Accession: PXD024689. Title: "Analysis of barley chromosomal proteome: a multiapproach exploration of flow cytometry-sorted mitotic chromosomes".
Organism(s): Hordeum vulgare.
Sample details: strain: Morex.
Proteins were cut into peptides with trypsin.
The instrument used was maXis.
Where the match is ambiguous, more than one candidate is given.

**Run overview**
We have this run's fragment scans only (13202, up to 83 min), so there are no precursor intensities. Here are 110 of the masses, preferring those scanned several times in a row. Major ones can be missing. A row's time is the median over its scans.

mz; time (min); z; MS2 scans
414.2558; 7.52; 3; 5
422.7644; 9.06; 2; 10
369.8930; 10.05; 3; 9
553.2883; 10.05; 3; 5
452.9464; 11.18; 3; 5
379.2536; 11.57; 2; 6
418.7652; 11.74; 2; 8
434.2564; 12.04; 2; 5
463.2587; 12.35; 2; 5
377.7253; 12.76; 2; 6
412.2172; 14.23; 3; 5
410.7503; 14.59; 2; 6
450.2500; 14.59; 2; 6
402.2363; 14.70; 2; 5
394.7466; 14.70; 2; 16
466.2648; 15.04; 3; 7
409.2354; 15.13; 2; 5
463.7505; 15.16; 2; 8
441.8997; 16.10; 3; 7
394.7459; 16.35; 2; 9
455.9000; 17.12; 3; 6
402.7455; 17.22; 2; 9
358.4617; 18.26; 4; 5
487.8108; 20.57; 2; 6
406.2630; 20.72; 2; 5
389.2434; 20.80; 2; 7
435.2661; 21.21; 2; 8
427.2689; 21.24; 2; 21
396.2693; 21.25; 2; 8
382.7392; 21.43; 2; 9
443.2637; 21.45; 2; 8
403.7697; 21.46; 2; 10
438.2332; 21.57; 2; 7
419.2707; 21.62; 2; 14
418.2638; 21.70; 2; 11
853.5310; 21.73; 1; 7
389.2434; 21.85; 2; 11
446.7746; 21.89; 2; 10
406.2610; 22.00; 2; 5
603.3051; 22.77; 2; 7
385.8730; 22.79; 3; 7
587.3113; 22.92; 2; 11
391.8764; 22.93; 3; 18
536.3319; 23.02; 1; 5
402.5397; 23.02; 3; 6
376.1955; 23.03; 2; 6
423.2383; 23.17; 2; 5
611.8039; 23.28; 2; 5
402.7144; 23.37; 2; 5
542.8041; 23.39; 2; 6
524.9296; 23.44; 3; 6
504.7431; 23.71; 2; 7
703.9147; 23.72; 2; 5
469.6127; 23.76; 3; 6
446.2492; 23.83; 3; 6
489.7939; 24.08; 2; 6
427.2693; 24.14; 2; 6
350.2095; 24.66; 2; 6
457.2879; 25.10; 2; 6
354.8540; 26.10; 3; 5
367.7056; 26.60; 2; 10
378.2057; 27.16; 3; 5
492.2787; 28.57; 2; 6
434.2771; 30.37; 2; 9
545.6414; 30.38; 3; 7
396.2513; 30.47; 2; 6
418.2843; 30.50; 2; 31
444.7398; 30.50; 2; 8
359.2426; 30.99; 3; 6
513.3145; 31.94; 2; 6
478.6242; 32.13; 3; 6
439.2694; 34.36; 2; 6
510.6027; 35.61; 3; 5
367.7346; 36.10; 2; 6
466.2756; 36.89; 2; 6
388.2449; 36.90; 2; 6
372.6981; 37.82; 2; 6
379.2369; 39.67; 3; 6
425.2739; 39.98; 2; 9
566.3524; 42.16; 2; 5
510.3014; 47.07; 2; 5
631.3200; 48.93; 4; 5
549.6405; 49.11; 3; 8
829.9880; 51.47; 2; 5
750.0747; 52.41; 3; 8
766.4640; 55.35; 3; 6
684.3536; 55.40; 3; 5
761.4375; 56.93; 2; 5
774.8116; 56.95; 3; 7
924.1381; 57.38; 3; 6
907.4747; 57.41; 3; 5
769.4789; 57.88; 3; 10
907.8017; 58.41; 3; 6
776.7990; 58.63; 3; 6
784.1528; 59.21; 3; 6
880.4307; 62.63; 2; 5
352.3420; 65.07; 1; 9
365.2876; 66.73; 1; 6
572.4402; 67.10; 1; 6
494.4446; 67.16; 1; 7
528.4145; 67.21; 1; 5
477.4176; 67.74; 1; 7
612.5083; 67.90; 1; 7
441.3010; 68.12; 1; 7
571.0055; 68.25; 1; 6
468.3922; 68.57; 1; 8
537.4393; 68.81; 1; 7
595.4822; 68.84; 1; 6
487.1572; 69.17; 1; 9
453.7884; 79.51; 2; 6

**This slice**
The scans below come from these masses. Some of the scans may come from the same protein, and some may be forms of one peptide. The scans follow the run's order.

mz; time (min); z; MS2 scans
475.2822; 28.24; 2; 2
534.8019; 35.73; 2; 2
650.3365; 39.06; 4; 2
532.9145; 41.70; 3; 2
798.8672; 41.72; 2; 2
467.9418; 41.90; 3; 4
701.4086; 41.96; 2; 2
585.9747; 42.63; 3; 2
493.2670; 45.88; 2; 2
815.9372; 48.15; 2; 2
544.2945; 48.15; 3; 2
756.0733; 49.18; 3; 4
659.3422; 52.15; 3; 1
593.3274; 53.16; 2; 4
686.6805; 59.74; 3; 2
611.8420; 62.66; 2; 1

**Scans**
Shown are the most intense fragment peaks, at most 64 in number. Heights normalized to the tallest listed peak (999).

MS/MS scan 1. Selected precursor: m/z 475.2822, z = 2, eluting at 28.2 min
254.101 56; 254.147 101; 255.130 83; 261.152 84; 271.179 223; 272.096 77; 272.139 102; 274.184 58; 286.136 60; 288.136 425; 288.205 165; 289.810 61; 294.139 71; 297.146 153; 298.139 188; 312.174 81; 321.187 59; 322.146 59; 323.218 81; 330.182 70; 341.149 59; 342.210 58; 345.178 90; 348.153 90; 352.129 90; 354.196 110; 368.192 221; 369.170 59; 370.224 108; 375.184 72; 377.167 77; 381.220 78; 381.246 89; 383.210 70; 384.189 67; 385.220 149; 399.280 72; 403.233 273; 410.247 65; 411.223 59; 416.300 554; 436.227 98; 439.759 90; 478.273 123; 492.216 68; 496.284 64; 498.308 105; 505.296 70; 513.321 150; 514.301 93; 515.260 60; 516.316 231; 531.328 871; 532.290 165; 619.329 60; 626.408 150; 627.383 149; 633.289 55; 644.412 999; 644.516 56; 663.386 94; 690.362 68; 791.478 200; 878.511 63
Annotation:
- b3-H2O, 288.136
- internal-LDR, 385.220
- y3, 416.300
- y7^2, 439.759
- internal-LDRI, 498.308
- y4-H2O, 513.321
- y4-NH3, 514.301
- y4, 531.328
- internal-FLDR, 532.290
- y5-H2O, 626.408
- y5-NH3, 627.383
- y5, 644.412
- b6, 690.362
- y6, 791.478
- y7, 878.511
Top hit: ASFLDRIK (very strong)
From: 6-phosphogluconate dehydrogenase, decarboxylating (LOC123407300, A0A8I6YA06)

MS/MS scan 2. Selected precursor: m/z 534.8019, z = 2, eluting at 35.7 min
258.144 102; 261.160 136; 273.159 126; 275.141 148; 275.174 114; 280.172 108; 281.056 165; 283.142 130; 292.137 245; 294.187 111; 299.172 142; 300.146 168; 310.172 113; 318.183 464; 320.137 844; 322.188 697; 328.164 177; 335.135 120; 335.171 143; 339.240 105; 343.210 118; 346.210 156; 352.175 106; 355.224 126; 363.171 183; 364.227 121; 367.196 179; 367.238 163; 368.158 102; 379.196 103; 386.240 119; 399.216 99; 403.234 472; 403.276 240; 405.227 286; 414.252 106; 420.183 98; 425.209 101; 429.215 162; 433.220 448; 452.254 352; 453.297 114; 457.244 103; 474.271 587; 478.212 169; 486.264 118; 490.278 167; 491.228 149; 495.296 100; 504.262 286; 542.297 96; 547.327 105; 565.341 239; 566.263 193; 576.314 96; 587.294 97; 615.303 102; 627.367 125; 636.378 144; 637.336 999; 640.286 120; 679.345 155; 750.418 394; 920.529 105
Annotation:
- y2-NH3, 258.144
- y2, 275.174
- b3, 318.183
- internal-AGAQ, 328.164
- y3, 346.210
- internal-YAGA, 363.171
- y7-NH3^2, 367.196
- y4, 403.234
- y9-NH3^2, 452.254
- y5-NH3, 457.244
- y5, 474.271
- y6, 637.336
- y7, 750.418
- y9, 920.529
Top hit: FGLIYAGAQK via the M+1 peak (strong)

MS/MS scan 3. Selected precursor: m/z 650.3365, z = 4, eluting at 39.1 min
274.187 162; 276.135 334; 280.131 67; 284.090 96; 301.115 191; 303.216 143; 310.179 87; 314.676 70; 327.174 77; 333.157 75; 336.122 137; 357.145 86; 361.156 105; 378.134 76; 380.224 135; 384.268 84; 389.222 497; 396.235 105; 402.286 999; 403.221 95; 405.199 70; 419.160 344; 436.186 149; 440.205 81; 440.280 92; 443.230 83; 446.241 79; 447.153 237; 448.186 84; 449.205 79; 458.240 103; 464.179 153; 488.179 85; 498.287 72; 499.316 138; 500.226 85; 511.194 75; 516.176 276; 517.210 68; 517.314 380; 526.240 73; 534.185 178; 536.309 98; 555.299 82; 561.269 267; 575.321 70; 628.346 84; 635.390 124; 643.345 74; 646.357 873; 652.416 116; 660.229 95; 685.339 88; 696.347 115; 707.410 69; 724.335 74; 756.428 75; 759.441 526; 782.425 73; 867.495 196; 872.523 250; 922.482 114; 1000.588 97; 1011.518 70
Annotation:
- internal-FQ, 276.135
- internal-QGD, 301.115
- y2, 303.216
- y5-H2O^2, 314.676
- internal-FQG, 333.157
- internal-GDY, 336.122
- y6^2, 380.224
- b3, 389.222
- y3, 402.286
- internal-DKAQ, 443.230
- b4, 446.241
- internal-FQGD, 448.186
- internal-QGDY, 464.179
- y4, 517.314
- y9^2, 536.309
- b5, 561.269
- y5-H2O, 628.346
- y5, 646.357
- y12^2, 707.410
- b6, 724.335
- y6, 759.441
- y7, 872.523
- y8, 1000.588
Top hit: IFQGDYSSGETVDKAQLIEDVRK (very strong)
From: 6-phosphogluconate dehydrogenase, decarboxylating (LOC123407300, A0A8I6YA06)

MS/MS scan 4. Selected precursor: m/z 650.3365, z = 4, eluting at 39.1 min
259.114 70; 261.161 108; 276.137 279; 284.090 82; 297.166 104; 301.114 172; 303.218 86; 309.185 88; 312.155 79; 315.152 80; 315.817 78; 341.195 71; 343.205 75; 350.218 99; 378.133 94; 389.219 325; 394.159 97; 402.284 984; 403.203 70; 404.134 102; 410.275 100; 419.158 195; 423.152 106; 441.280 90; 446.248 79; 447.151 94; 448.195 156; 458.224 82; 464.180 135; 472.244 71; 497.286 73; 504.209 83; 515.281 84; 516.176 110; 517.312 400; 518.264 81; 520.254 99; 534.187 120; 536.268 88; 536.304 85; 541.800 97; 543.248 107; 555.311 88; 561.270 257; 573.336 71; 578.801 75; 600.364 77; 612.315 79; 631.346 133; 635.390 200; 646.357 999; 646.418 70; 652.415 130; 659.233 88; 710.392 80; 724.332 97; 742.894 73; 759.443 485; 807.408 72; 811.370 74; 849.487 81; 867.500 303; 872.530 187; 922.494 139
The same precursor as scan 3 and at about the same time. Shared peaks include scan 3's b6, y2, y3, y4, y5, y6, y7 and y9^2.
Annotation:
- b2, 261.161
- internal-FQ, 276.137
- internal-QGD, 301.114
- y2, 303.218
- b3, 389.219
- y3, 402.284
- internal-GDYS, 423.152
- b4, 446.248
- internal-QGDY, 464.180
- y4, 517.312
- y9^2, 536.304
- b5-H2O, 543.248
- b5, 561.270
- y10^2, 600.364
- y5, 646.357
- b6, 724.332
- y6, 759.443
- b7, 811.370
- y7, 872.530
Top hit: IFQGDYSSGETVDKAQLIEDVRK (very strong)
From: 6-phosphogluconate dehydrogenase, decarboxylating (LOC123407300, A0A8I6YA06)

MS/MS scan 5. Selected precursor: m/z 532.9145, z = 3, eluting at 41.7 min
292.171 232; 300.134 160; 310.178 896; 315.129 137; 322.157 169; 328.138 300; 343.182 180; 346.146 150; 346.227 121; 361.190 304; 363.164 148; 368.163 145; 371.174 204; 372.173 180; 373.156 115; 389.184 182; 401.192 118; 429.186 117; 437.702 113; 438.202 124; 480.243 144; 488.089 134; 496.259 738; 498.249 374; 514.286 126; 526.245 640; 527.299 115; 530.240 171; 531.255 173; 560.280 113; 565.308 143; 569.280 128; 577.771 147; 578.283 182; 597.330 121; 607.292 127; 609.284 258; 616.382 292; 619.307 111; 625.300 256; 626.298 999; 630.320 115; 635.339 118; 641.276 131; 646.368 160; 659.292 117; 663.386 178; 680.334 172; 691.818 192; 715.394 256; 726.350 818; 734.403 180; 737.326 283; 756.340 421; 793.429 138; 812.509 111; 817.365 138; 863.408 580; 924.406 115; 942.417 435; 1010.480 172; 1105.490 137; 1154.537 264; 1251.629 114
Annotation:
- y2, 310.178
- b3-H2O, 328.138
- b3, 346.146
- internal-MPGS, 373.156
- internal-PGSF, 389.184
- y3, 496.259
- internal-PGSFH, 526.245
- y9^2, 577.771
- y4-H2O, 607.292
- y4, 625.300
- y10^2, 626.298
- y11^2, 691.818
- y5, 726.350
- y6, 863.408
- y7, 1010.480
- y9, 1154.537
Top hit: VDMPGSFHTEWYK (very strong)
From: 6-phosphogluconate dehydrogenase, decarboxylating (LOC123407300, A0A8I6YA06)

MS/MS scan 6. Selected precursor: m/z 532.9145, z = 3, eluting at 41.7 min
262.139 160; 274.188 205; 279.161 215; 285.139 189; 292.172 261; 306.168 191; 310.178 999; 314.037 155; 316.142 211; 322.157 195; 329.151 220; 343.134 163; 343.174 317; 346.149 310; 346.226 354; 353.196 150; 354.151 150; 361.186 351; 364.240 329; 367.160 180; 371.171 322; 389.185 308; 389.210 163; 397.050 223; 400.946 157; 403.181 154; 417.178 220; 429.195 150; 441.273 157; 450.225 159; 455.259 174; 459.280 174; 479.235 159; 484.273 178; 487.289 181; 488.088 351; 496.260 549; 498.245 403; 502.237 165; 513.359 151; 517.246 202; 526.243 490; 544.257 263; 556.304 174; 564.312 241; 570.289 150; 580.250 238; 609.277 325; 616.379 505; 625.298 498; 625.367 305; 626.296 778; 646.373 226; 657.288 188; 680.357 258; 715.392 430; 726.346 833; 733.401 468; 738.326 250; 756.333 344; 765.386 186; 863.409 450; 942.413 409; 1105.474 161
The same precursor as scan 5 and at about the same time. Shared peaks include scan 5's b3, y2, y3, y4, y5, y6 and y10^2.
Annotation:
- y2, 310.178
- b3, 346.149
- internal-PGSF, 389.185
- internal-TEW, 417.178
- y3-NH3, 479.235
- y3, 496.260
- internal-PGSFH, 526.243
- y4, 625.298
- y10^2, 626.296
- y5, 726.346
- y6, 863.409
Top hit: VDMPGSFHTEWYK (very strong)
From: 6-phosphogluconate dehydrogenase, decarboxylating (LOC123407300, A0A8I6YA06)

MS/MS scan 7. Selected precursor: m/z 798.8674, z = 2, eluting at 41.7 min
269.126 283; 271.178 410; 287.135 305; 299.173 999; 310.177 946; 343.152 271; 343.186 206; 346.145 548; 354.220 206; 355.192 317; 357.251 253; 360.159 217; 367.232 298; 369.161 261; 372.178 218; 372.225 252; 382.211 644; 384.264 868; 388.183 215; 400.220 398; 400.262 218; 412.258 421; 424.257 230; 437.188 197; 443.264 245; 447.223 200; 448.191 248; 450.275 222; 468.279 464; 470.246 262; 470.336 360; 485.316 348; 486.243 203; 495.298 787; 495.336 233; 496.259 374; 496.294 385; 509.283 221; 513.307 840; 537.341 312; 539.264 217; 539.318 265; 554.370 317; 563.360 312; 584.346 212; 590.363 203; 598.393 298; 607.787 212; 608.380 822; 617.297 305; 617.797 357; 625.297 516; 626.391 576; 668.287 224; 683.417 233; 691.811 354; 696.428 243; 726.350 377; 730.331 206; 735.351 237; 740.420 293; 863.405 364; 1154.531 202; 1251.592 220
The same neutral mass as scan 5, in a different charge state and at about the same time. Shared peaks include scan 5's b3, y2, y3, y4, y5, y6, y9 and y11^2.
Annotation:
- y2, 310.177
- b3, 346.145
- y3, 496.259
- y10-H2O^2, 617.297
- y10-H2O^2 M+1, 617.797
- y4, 625.297
- y11^2, 691.811
- y5, 726.350
- y6, 863.405
- y9, 1154.531
- y10, 1251.592
Top hit: VDMPGSFHTEWYK (very strong)
From: 6-phosphogluconate dehydrogenase, decarboxylating (LOC123407300, A0A8I6YA06)

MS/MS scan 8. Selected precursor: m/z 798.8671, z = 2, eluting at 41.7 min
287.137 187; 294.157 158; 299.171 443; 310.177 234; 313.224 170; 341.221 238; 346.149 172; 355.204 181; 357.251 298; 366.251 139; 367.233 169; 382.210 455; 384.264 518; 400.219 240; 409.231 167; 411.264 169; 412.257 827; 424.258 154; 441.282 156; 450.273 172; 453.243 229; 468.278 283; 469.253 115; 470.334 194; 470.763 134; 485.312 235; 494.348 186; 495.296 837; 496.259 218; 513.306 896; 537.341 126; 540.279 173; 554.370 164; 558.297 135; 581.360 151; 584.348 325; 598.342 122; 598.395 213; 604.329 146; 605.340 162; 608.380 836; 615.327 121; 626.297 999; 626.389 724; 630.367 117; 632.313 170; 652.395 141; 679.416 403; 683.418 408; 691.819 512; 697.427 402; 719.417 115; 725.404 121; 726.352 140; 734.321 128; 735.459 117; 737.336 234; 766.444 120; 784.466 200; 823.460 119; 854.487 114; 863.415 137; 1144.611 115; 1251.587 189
The same precursor as scan 7 and at about the same time. Shared peaks include that scan's b3, y2, y3, y5, y6, y10 and y11^2.
Annotation:
- y2, 310.177
- b3, 346.149
- y3, 496.259
- y10^2, 626.297
- y11^2, 691.819
- y5, 726.352
- b7, 734.321
- y6, 863.415
- y10, 1251.587
Top hit: VDMPGSFHTEWYK (very strong)
From: 6-phosphogluconate dehydrogenase, decarboxylating (LOC123407300, A0A8I6YA06)

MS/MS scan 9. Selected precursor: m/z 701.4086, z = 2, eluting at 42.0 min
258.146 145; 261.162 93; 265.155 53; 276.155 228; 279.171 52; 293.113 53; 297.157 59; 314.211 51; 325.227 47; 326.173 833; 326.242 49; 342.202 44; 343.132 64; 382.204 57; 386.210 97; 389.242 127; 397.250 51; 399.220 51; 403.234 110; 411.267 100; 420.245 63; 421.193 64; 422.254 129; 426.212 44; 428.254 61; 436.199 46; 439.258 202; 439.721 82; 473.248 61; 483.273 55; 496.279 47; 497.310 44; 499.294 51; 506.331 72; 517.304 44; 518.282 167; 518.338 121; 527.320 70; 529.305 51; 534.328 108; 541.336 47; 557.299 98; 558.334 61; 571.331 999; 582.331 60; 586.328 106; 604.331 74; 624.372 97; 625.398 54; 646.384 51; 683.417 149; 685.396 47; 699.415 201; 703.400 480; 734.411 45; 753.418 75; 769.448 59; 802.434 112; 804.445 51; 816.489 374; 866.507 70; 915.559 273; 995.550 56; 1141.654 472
Annotation:
- y2-H2O, 258.146
- b2, 261.162
- y2, 276.155
- internal-PEV, 326.173
- y3, 389.242
- internal-IGKE, 428.254
- internal-IPEV, 439.258
- internal-PEVIG, 496.279
- y4, 518.282
- a5, 558.334
- y10^2, 571.331
- b5, 586.328
- internal-PEVIGK, 624.372
- y5, 646.384
- y6-H2O, 685.396
- b6, 699.415
- y6, 703.400
- y7, 816.489
- y8, 915.559
- y10, 1141.654
Top hit: FIPEVIGKEIEK (very strong)
From: Small ribosomal subunit protein eS1 (F2DFQ8)

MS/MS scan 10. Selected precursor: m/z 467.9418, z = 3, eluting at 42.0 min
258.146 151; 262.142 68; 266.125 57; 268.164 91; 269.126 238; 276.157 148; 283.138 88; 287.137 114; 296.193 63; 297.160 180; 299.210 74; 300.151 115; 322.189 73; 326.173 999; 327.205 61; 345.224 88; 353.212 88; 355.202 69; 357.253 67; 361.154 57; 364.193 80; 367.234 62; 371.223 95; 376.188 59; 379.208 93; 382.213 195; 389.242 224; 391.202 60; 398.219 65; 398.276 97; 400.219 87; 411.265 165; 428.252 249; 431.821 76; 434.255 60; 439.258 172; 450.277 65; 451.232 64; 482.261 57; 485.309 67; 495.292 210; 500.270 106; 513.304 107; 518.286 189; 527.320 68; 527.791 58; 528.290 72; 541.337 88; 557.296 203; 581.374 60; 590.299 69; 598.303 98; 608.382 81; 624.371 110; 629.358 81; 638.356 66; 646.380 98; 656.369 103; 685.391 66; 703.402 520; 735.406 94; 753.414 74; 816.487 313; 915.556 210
Same neutral mass as scan 9, at another charge and at about the same time. Shared peaks include that scan's y2, y3, y4, y5, y6, y7 and y8.
Annotation:
- y2-H2O, 258.146
- y2, 276.157
- internal-IGK, 299.210
- internal-PEV, 326.173
- y3, 389.242
- internal-VIGK, 398.276
- internal-IGKE, 428.252
- b8-NH3^2, 434.255
- internal-IPEV, 439.258
- y4-H2O, 500.270
- y4, 518.286
- internal-PEVIGK, 624.371
- y5-NH3, 629.358
- y5, 646.380
- y6-H2O, 685.391
- y6, 703.402
- y7, 816.487
- y8, 915.556
Top hit: FIPEVIGKEIEK (very strong)
From: Small ribosomal subunit protein eS1 (F2DFQ8)

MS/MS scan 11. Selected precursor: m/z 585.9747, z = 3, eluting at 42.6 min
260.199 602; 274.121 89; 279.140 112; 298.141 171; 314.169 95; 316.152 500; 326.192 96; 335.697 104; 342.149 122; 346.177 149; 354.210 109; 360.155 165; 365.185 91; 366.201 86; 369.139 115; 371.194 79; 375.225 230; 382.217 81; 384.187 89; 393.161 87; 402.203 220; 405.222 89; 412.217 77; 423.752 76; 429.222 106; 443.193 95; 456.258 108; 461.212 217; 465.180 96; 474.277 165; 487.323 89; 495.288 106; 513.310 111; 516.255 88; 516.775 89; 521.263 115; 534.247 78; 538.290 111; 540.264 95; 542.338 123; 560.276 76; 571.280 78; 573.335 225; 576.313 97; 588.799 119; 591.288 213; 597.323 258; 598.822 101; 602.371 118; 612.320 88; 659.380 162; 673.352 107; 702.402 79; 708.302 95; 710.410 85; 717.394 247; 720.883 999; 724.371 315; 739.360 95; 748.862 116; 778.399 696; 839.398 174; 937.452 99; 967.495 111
Annotation:
- y2, 260.199
- b3-H2O, 298.141
- b3, 316.152
- internal-PFT, 346.177
- internal-DPF, 360.155
- y3, 375.225
- internal-DWY, 465.180
- internal-PFTK, 474.277
- b9^2, 516.775
- y4-NH3, 521.263
- y4, 538.290
- b5, 560.276
- y9^2, 598.822
- internal-PFTKK, 602.371
- internal-PFTKKD, 717.394
- y11^2, 720.883
- y5, 724.371
- b12^2, 748.862
- y12^2, 778.399
- y6, 839.398
- y7, 967.495
Top hit: TVDPFTKKDWYDIK (very strong)
From: Small ribosomal subunit protein eS1 (F2DFQ8)

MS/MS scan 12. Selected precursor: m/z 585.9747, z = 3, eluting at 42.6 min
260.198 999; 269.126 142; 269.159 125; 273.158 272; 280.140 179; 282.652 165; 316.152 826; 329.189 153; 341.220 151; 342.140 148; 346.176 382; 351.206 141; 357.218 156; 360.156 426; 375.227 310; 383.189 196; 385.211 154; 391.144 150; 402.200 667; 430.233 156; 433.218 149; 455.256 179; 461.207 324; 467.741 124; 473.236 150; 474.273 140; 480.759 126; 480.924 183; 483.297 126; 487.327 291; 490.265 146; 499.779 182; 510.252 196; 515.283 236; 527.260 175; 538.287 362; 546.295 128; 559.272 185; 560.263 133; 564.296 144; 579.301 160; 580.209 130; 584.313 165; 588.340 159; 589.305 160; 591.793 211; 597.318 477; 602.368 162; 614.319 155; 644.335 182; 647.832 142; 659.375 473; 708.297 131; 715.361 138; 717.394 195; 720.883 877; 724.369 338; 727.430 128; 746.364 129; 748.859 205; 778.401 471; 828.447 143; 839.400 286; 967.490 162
The same precursor as scan 11 and at about the same time. Recurring here: scan 11's y2, y3, y4, y5, y6, y7, y11^2 and y12^2.
Annotation:
- y2, 260.198
- b3, 316.152
- internal-PFT, 346.176
- y3-H2O, 357.218
- internal-DPF, 360.156
- y3, 375.227
- internal-DPFT, 461.207
- internal-PFTK, 474.273
- y11^3, 480.924
- y4, 538.287
- internal-DWYD, 580.209
- internal-PFTKK, 602.368
- internal-PFTKKD, 717.394
- y11^2, 720.883
- y5, 724.369
- b12^2, 748.859
- y12^2, 778.401
- y6, 839.400
- y7, 967.490
Top hit: TVDPFTKKDWYDIK (very strong)
From: Small ribosomal subunit protein eS1 (F2DFQ8)

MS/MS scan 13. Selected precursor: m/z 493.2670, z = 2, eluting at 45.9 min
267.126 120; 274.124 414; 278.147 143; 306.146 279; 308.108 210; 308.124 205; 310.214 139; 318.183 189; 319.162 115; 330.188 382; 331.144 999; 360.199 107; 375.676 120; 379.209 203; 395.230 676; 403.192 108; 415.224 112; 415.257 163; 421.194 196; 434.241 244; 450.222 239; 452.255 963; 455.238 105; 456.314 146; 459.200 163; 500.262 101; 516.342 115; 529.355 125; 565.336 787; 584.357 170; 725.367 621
Annotation:
- internal-C(+57.02)I, 274.124
- internal-GFT, 306.146
- internal-FC(+57.02), 308.108
- internal-IGF, 318.183
- internal-C(+57.02)IG, 331.144
- y3, 395.230
- b3, 421.194
- y4-H2O, 434.241
- y4, 452.255
- y5, 565.336
- y6, 725.367
Top hit: LFC(+57.02)IGFTK (very strong)
From: Small ribosomal subunit protein eS1 (F2DFQ8)

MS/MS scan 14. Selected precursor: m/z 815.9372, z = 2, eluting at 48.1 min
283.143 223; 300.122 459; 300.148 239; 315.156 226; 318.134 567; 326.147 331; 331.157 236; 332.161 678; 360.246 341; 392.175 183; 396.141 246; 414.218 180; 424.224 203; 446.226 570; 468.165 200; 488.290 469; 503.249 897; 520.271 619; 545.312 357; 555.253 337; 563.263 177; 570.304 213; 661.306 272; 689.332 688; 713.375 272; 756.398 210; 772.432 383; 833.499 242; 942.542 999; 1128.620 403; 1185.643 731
Annotation:
- b3-H2O, 300.122
- b3, 318.134
- internal-GWGL, 414.218
- b4, 446.226
- y4, 488.290
- b5, 503.249
- y5, 545.312
- b6, 689.332
- y13-NH3^2, 713.375
- y7, 772.432
- y9, 942.542
- y10, 1128.620
- y11, 1185.643
Top hit: STEKGWGLNLGELAR (very strong)
From: 6-phosphogluconate dehydrogenase, decarboxylating (LOC123407300, A0A8I6YA06)

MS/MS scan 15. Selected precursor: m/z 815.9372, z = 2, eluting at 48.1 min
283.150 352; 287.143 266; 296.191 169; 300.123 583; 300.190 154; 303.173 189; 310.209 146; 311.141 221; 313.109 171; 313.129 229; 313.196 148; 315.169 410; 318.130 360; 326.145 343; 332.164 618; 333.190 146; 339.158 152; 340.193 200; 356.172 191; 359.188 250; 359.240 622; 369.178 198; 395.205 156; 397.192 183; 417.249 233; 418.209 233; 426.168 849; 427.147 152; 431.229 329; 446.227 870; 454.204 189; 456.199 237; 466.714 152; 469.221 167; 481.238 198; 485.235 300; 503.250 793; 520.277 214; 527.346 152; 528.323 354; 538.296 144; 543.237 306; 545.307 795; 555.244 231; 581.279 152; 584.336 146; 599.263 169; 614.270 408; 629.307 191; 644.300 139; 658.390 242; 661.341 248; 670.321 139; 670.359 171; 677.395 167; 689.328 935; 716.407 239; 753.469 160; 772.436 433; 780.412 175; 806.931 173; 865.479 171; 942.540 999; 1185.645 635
Same precursor as scan 14 and at about the same time. Shared peaks include that scan's b3, b4, b5, b6, y5, y7, y9 and y11.
Annotation:
- b3-H2O, 300.123
- internal-EKG, 315.169
- b3, 318.130
- y3, 359.240
- b4, 446.227
- b5-H2O, 485.235
- b5, 503.250
- y5, 545.307
- y6, 658.390
- b6, 689.328
- y7, 772.436
- precursor-H2O^2, 806.931
- y9, 942.540
- y11, 1185.645
Top hit: STEKGWGLNLGELAR (very strong)
From: 6-phosphogluconate dehydrogenase, decarboxylating (LOC123407300, A0A8I6YA06)

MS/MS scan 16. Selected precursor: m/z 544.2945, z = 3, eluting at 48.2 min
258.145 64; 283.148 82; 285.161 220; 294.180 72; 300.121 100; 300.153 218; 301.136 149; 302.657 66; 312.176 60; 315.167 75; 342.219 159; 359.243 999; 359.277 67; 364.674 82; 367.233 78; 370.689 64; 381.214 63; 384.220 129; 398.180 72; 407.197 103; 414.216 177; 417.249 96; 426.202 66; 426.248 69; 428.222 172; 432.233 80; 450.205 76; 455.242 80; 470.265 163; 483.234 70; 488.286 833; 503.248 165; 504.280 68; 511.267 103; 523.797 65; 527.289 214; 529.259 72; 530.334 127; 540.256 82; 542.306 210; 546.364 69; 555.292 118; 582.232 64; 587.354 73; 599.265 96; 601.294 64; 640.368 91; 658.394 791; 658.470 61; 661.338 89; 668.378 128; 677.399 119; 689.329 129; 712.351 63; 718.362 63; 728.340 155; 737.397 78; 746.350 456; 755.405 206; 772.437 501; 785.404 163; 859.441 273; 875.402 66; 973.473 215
The same neutral mass as scan 14, at another charge and at about the same time. Shared peaks include scan 14's b5, b6, y4 and y7.
Annotation:
- internal-EK, 258.145
- b3-H2O, 300.121
- internal-EKG, 315.167
- y3-NH3, 342.219
- y3, 359.243
- b7-H2O^2, 364.674
- internal-GWGL, 414.216
- b4-H2O, 428.222
- y4, 488.286
- b5, 503.248
- y5-H2O, 527.289
- y6, 658.394
- a6, 661.338
- b6, 689.329
- b7-H2O, 728.340
- b7, 746.350
- y7-NH3, 755.405
- y7, 772.437
- b8, 859.441
- b9, 973.473
Top hit: STEKGWGLNLGELAR (very strong)
From: 6-phosphogluconate dehydrogenase, decarboxylating (LOC123407300, A0A8I6YA06)

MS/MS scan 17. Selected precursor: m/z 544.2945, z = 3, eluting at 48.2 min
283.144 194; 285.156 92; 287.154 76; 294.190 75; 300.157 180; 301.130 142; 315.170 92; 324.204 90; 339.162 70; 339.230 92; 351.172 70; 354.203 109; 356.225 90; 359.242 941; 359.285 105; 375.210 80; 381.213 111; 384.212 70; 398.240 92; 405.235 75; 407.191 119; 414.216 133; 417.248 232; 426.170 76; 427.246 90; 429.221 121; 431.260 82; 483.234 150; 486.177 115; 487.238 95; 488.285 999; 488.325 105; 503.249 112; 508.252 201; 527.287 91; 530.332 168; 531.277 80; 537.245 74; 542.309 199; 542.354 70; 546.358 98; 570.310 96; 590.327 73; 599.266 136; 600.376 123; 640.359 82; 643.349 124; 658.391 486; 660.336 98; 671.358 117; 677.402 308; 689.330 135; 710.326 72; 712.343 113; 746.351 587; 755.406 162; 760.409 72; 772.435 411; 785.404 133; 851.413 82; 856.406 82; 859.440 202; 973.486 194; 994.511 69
The same precursor as scan 16 and at about the same time. Shared peaks include that scan's b6, b7, b8, b9, y3, y4, y6 and y7.
Annotation:
- internal-GLN, 285.156
- internal-LGE, 300.157
- internal-GWG, 301.130
- internal-EKG, 315.170
- y3, 359.242
- internal-GLNL, 398.240
- internal-GWGL, 414.216
- y4, 488.285
- b5, 503.249
- y6, 658.391
- b6, 689.330
- b7, 746.351
- y7-NH3, 755.406
- y7, 772.435
- b8, 859.440
- b9, 973.486
Top hit: STEKGWGLNLGELAR (very strong)
From: 6-phosphogluconate dehydrogenase, decarboxylating (LOC123407300, A0A8I6YA06)

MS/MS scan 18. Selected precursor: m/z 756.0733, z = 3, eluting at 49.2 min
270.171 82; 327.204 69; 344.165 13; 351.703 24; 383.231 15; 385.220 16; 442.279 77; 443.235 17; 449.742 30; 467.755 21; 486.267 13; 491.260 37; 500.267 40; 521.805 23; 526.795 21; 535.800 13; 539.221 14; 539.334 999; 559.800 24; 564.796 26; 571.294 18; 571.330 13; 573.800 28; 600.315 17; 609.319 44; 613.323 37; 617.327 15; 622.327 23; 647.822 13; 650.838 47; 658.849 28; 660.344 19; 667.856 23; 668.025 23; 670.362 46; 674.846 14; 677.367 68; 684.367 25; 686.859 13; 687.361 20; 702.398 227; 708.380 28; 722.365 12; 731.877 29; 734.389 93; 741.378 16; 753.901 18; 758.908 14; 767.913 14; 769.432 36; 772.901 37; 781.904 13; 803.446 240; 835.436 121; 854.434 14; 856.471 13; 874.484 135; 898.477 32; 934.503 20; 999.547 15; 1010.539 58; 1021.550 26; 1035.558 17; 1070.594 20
Annotation: none
Top hit: unassigned

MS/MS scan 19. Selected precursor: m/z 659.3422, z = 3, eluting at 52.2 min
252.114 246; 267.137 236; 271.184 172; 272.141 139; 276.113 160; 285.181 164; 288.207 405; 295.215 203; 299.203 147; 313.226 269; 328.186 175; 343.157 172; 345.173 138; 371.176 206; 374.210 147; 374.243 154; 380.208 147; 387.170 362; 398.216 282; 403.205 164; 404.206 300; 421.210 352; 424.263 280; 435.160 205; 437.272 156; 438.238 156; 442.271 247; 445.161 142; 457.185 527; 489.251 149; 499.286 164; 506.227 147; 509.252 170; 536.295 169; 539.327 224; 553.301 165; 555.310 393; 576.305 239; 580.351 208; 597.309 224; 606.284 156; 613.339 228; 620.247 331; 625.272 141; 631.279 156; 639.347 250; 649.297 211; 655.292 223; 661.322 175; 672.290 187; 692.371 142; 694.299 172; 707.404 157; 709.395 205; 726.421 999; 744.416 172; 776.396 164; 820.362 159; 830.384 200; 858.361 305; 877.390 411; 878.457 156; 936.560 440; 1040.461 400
Annotation:
- b3-H2O, 295.215
- b3, 313.226
- internal-PLY, 374.210
- y4-H2O, 403.205
- y4, 421.210
- b4-H2O, 424.263
- b4, 442.271
- internal-GFHD, 457.185
- b5, 499.286
- b6, 613.339
- y6-H2O, 655.292
- b7-NH3, 709.395
- b7, 726.421
- y7, 820.362
- y8, 877.390
- b9, 936.560
- y9, 1040.461
Top hit: AKLEGNLPLYGFHDPASF (very strong)
From: 6-phosphogluconate dehydrogenase, decarboxylating (LOC123407300, A0A8I6YA06)

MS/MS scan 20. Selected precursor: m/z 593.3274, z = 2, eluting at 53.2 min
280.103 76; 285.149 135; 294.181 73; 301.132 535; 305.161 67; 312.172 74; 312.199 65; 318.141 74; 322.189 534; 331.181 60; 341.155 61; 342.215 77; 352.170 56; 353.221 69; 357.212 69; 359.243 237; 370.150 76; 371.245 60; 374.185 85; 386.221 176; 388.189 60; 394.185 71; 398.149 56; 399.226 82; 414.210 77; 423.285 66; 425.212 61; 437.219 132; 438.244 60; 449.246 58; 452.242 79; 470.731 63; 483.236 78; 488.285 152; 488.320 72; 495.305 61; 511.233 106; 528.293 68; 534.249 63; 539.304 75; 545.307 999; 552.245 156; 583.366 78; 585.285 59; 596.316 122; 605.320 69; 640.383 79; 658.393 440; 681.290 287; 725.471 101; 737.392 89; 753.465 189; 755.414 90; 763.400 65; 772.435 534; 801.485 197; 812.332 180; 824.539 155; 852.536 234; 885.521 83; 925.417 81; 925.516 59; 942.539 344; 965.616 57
Relative to scan 14, this peptide measures about 445.22 Da lighter. The peaks in common include that scan's y4, y5, y7 and y9.
Annotation:
- b3, 301.132
- y3-NH3, 342.215
- y3, 359.243
- y4, 488.285
- b5-NH3, 511.233
- y5, 545.307
- y6-H2O, 640.383
- y6, 658.393
- y7-NH3, 755.414
- y7, 772.435
- y8, 885.521
- y9-NH3, 925.516
- y9, 942.539
Top hit: GWGLNLGELAR (very strong)
From: 6-phosphogluconate dehydrogenase, decarboxylating (LOC123407300, A0A8I6YA06)

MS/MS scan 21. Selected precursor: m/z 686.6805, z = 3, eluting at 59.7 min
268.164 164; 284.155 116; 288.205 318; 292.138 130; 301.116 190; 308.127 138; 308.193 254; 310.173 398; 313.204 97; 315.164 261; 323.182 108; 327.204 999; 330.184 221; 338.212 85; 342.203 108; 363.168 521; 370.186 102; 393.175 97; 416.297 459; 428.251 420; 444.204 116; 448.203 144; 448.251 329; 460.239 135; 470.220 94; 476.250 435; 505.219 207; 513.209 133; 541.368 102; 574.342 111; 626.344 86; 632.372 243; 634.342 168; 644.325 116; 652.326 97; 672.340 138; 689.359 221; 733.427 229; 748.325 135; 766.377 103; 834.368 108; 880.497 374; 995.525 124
Annotation:
- y2, 288.205
- b3-NH3, 310.173
- b3, 327.204
- internal-TNF, 363.168
- y3, 416.297
- b4, 428.251
- internal-NFW, 448.203
- internal-LTNF, 476.250
- internal-NFWG, 505.219
- y5, 632.372
- b6-NH3, 672.340
- b6, 689.359
- y6, 733.427
- y7, 880.497
- y8, 995.525
Top hit: NVLTNFWGMDFTTDKLR (very strong)
From: Small ribosomal subunit protein eS1 (F2DFQ8)

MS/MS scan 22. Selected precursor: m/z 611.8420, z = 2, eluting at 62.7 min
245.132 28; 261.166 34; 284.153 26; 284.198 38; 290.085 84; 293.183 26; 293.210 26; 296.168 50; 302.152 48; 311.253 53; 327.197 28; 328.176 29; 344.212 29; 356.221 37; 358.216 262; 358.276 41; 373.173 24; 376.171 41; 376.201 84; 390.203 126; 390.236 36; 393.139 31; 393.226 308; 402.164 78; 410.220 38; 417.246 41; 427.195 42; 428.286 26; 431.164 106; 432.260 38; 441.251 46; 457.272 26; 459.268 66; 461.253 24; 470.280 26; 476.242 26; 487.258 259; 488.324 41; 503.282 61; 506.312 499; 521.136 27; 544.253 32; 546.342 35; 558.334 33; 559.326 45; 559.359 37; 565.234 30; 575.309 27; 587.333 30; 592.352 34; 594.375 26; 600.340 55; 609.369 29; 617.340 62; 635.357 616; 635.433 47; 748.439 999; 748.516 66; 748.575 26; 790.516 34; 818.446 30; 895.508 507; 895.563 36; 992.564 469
Annotation:
- internal-PF, 245.132
- internal-LEL, 356.221
- internal-PFL, 358.216
- internal-MPF, 376.171
- y3-NH3, 376.201
- internal-FLE, 390.203
- y3, 393.226
- internal-PFLE, 487.258
- y4, 506.312
- internal-PFLEL, 600.340
- y5-H2O, 617.340
- y5, 635.357
- y6, 748.439
- y7, 895.508
- y8, 992.564
Top hit: VMPFLELFAR (very strong)
From: Uncharacterized protein (LOC123444248, A0A8I6WT13)

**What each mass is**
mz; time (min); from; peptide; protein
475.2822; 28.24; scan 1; ASFLDRIK; 6-phosphogluconate dehydrogenase, decarboxylating (A0A8I6YA06)
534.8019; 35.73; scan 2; FGLIYAGAQK via the M+1 peak; -
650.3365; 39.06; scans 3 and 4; IFQGDYSSGETVDKAQLIEDVRK; 6-phosphogluconate dehydrogenase, decarboxylating (A0A8I6YA06)
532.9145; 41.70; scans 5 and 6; VDMPGSFHTEWYK; 6-phosphogluconate dehydrogenase, decarboxylating (A0A8I6YA06)
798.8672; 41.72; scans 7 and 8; VDMPGSFHTEWYK; 6-phosphogluconate dehydrogenase, decarboxylating (A0A8I6YA06)
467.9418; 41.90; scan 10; FIPEVIGKEIEK; Small ribosomal subunit protein eS1 (F2DFQ8)
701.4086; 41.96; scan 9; FIPEVIGKEIEK; Small ribosomal subunit protein eS1 (F2DFQ8)
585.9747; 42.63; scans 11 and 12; TVDPFTKKDWYDIK; Small ribosomal subunit protein eS1 (F2DFQ8)
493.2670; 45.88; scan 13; LFC(+57.02)IGFTK; Small ribosomal subunit protein eS1 (F2DFQ8)
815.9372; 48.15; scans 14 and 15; STEKGWGLNLGELAR; 6-phosphogluconate dehydrogenase, decarboxylating (A0A8I6YA06)
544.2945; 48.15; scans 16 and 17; STEKGWGLNLGELAR; 6-phosphogluconate dehydrogenase, decarboxylating (A0A8I6YA06)
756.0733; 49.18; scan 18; unknown; -
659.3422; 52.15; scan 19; AKLEGNLPLYGFHDPASF; 6-phosphogluconate dehydrogenase, decarboxylating (A0A8I6YA06)
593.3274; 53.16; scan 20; GWGLNLGELAR; 6-phosphogluconate dehydrogenase, decarboxylating (A0A8I6YA06)
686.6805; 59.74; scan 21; NVLTNFWGMDFTTDKLR; Small ribosomal subunit protein eS1 (F2DFQ8)
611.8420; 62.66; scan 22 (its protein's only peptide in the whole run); VMPFLELFAR; Uncharacterized protein (A0A8I6WT13) (rests on one peptide)

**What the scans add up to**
- Scans 1, 3, 4, 5, 6, 7, 8, 14, 15, 16, 17, 19 and 20: 6 peptides of 6-phosphogluconate dehydrogenase, decarboxylating (LOC123407300, A0A8I6YA06). These scans cover residues 54-71, 314-336, 357-371, 381-388 and 469-481 of its 487 residues.
- Scans 9, 10, 11, 12, 13 and 21: 4 peptides of Small ribosomal subunit protein eS1 (F2DFQ8). These scans cover residues 20-33, 95-111, 137-144 and 188-199 of its 262 residues.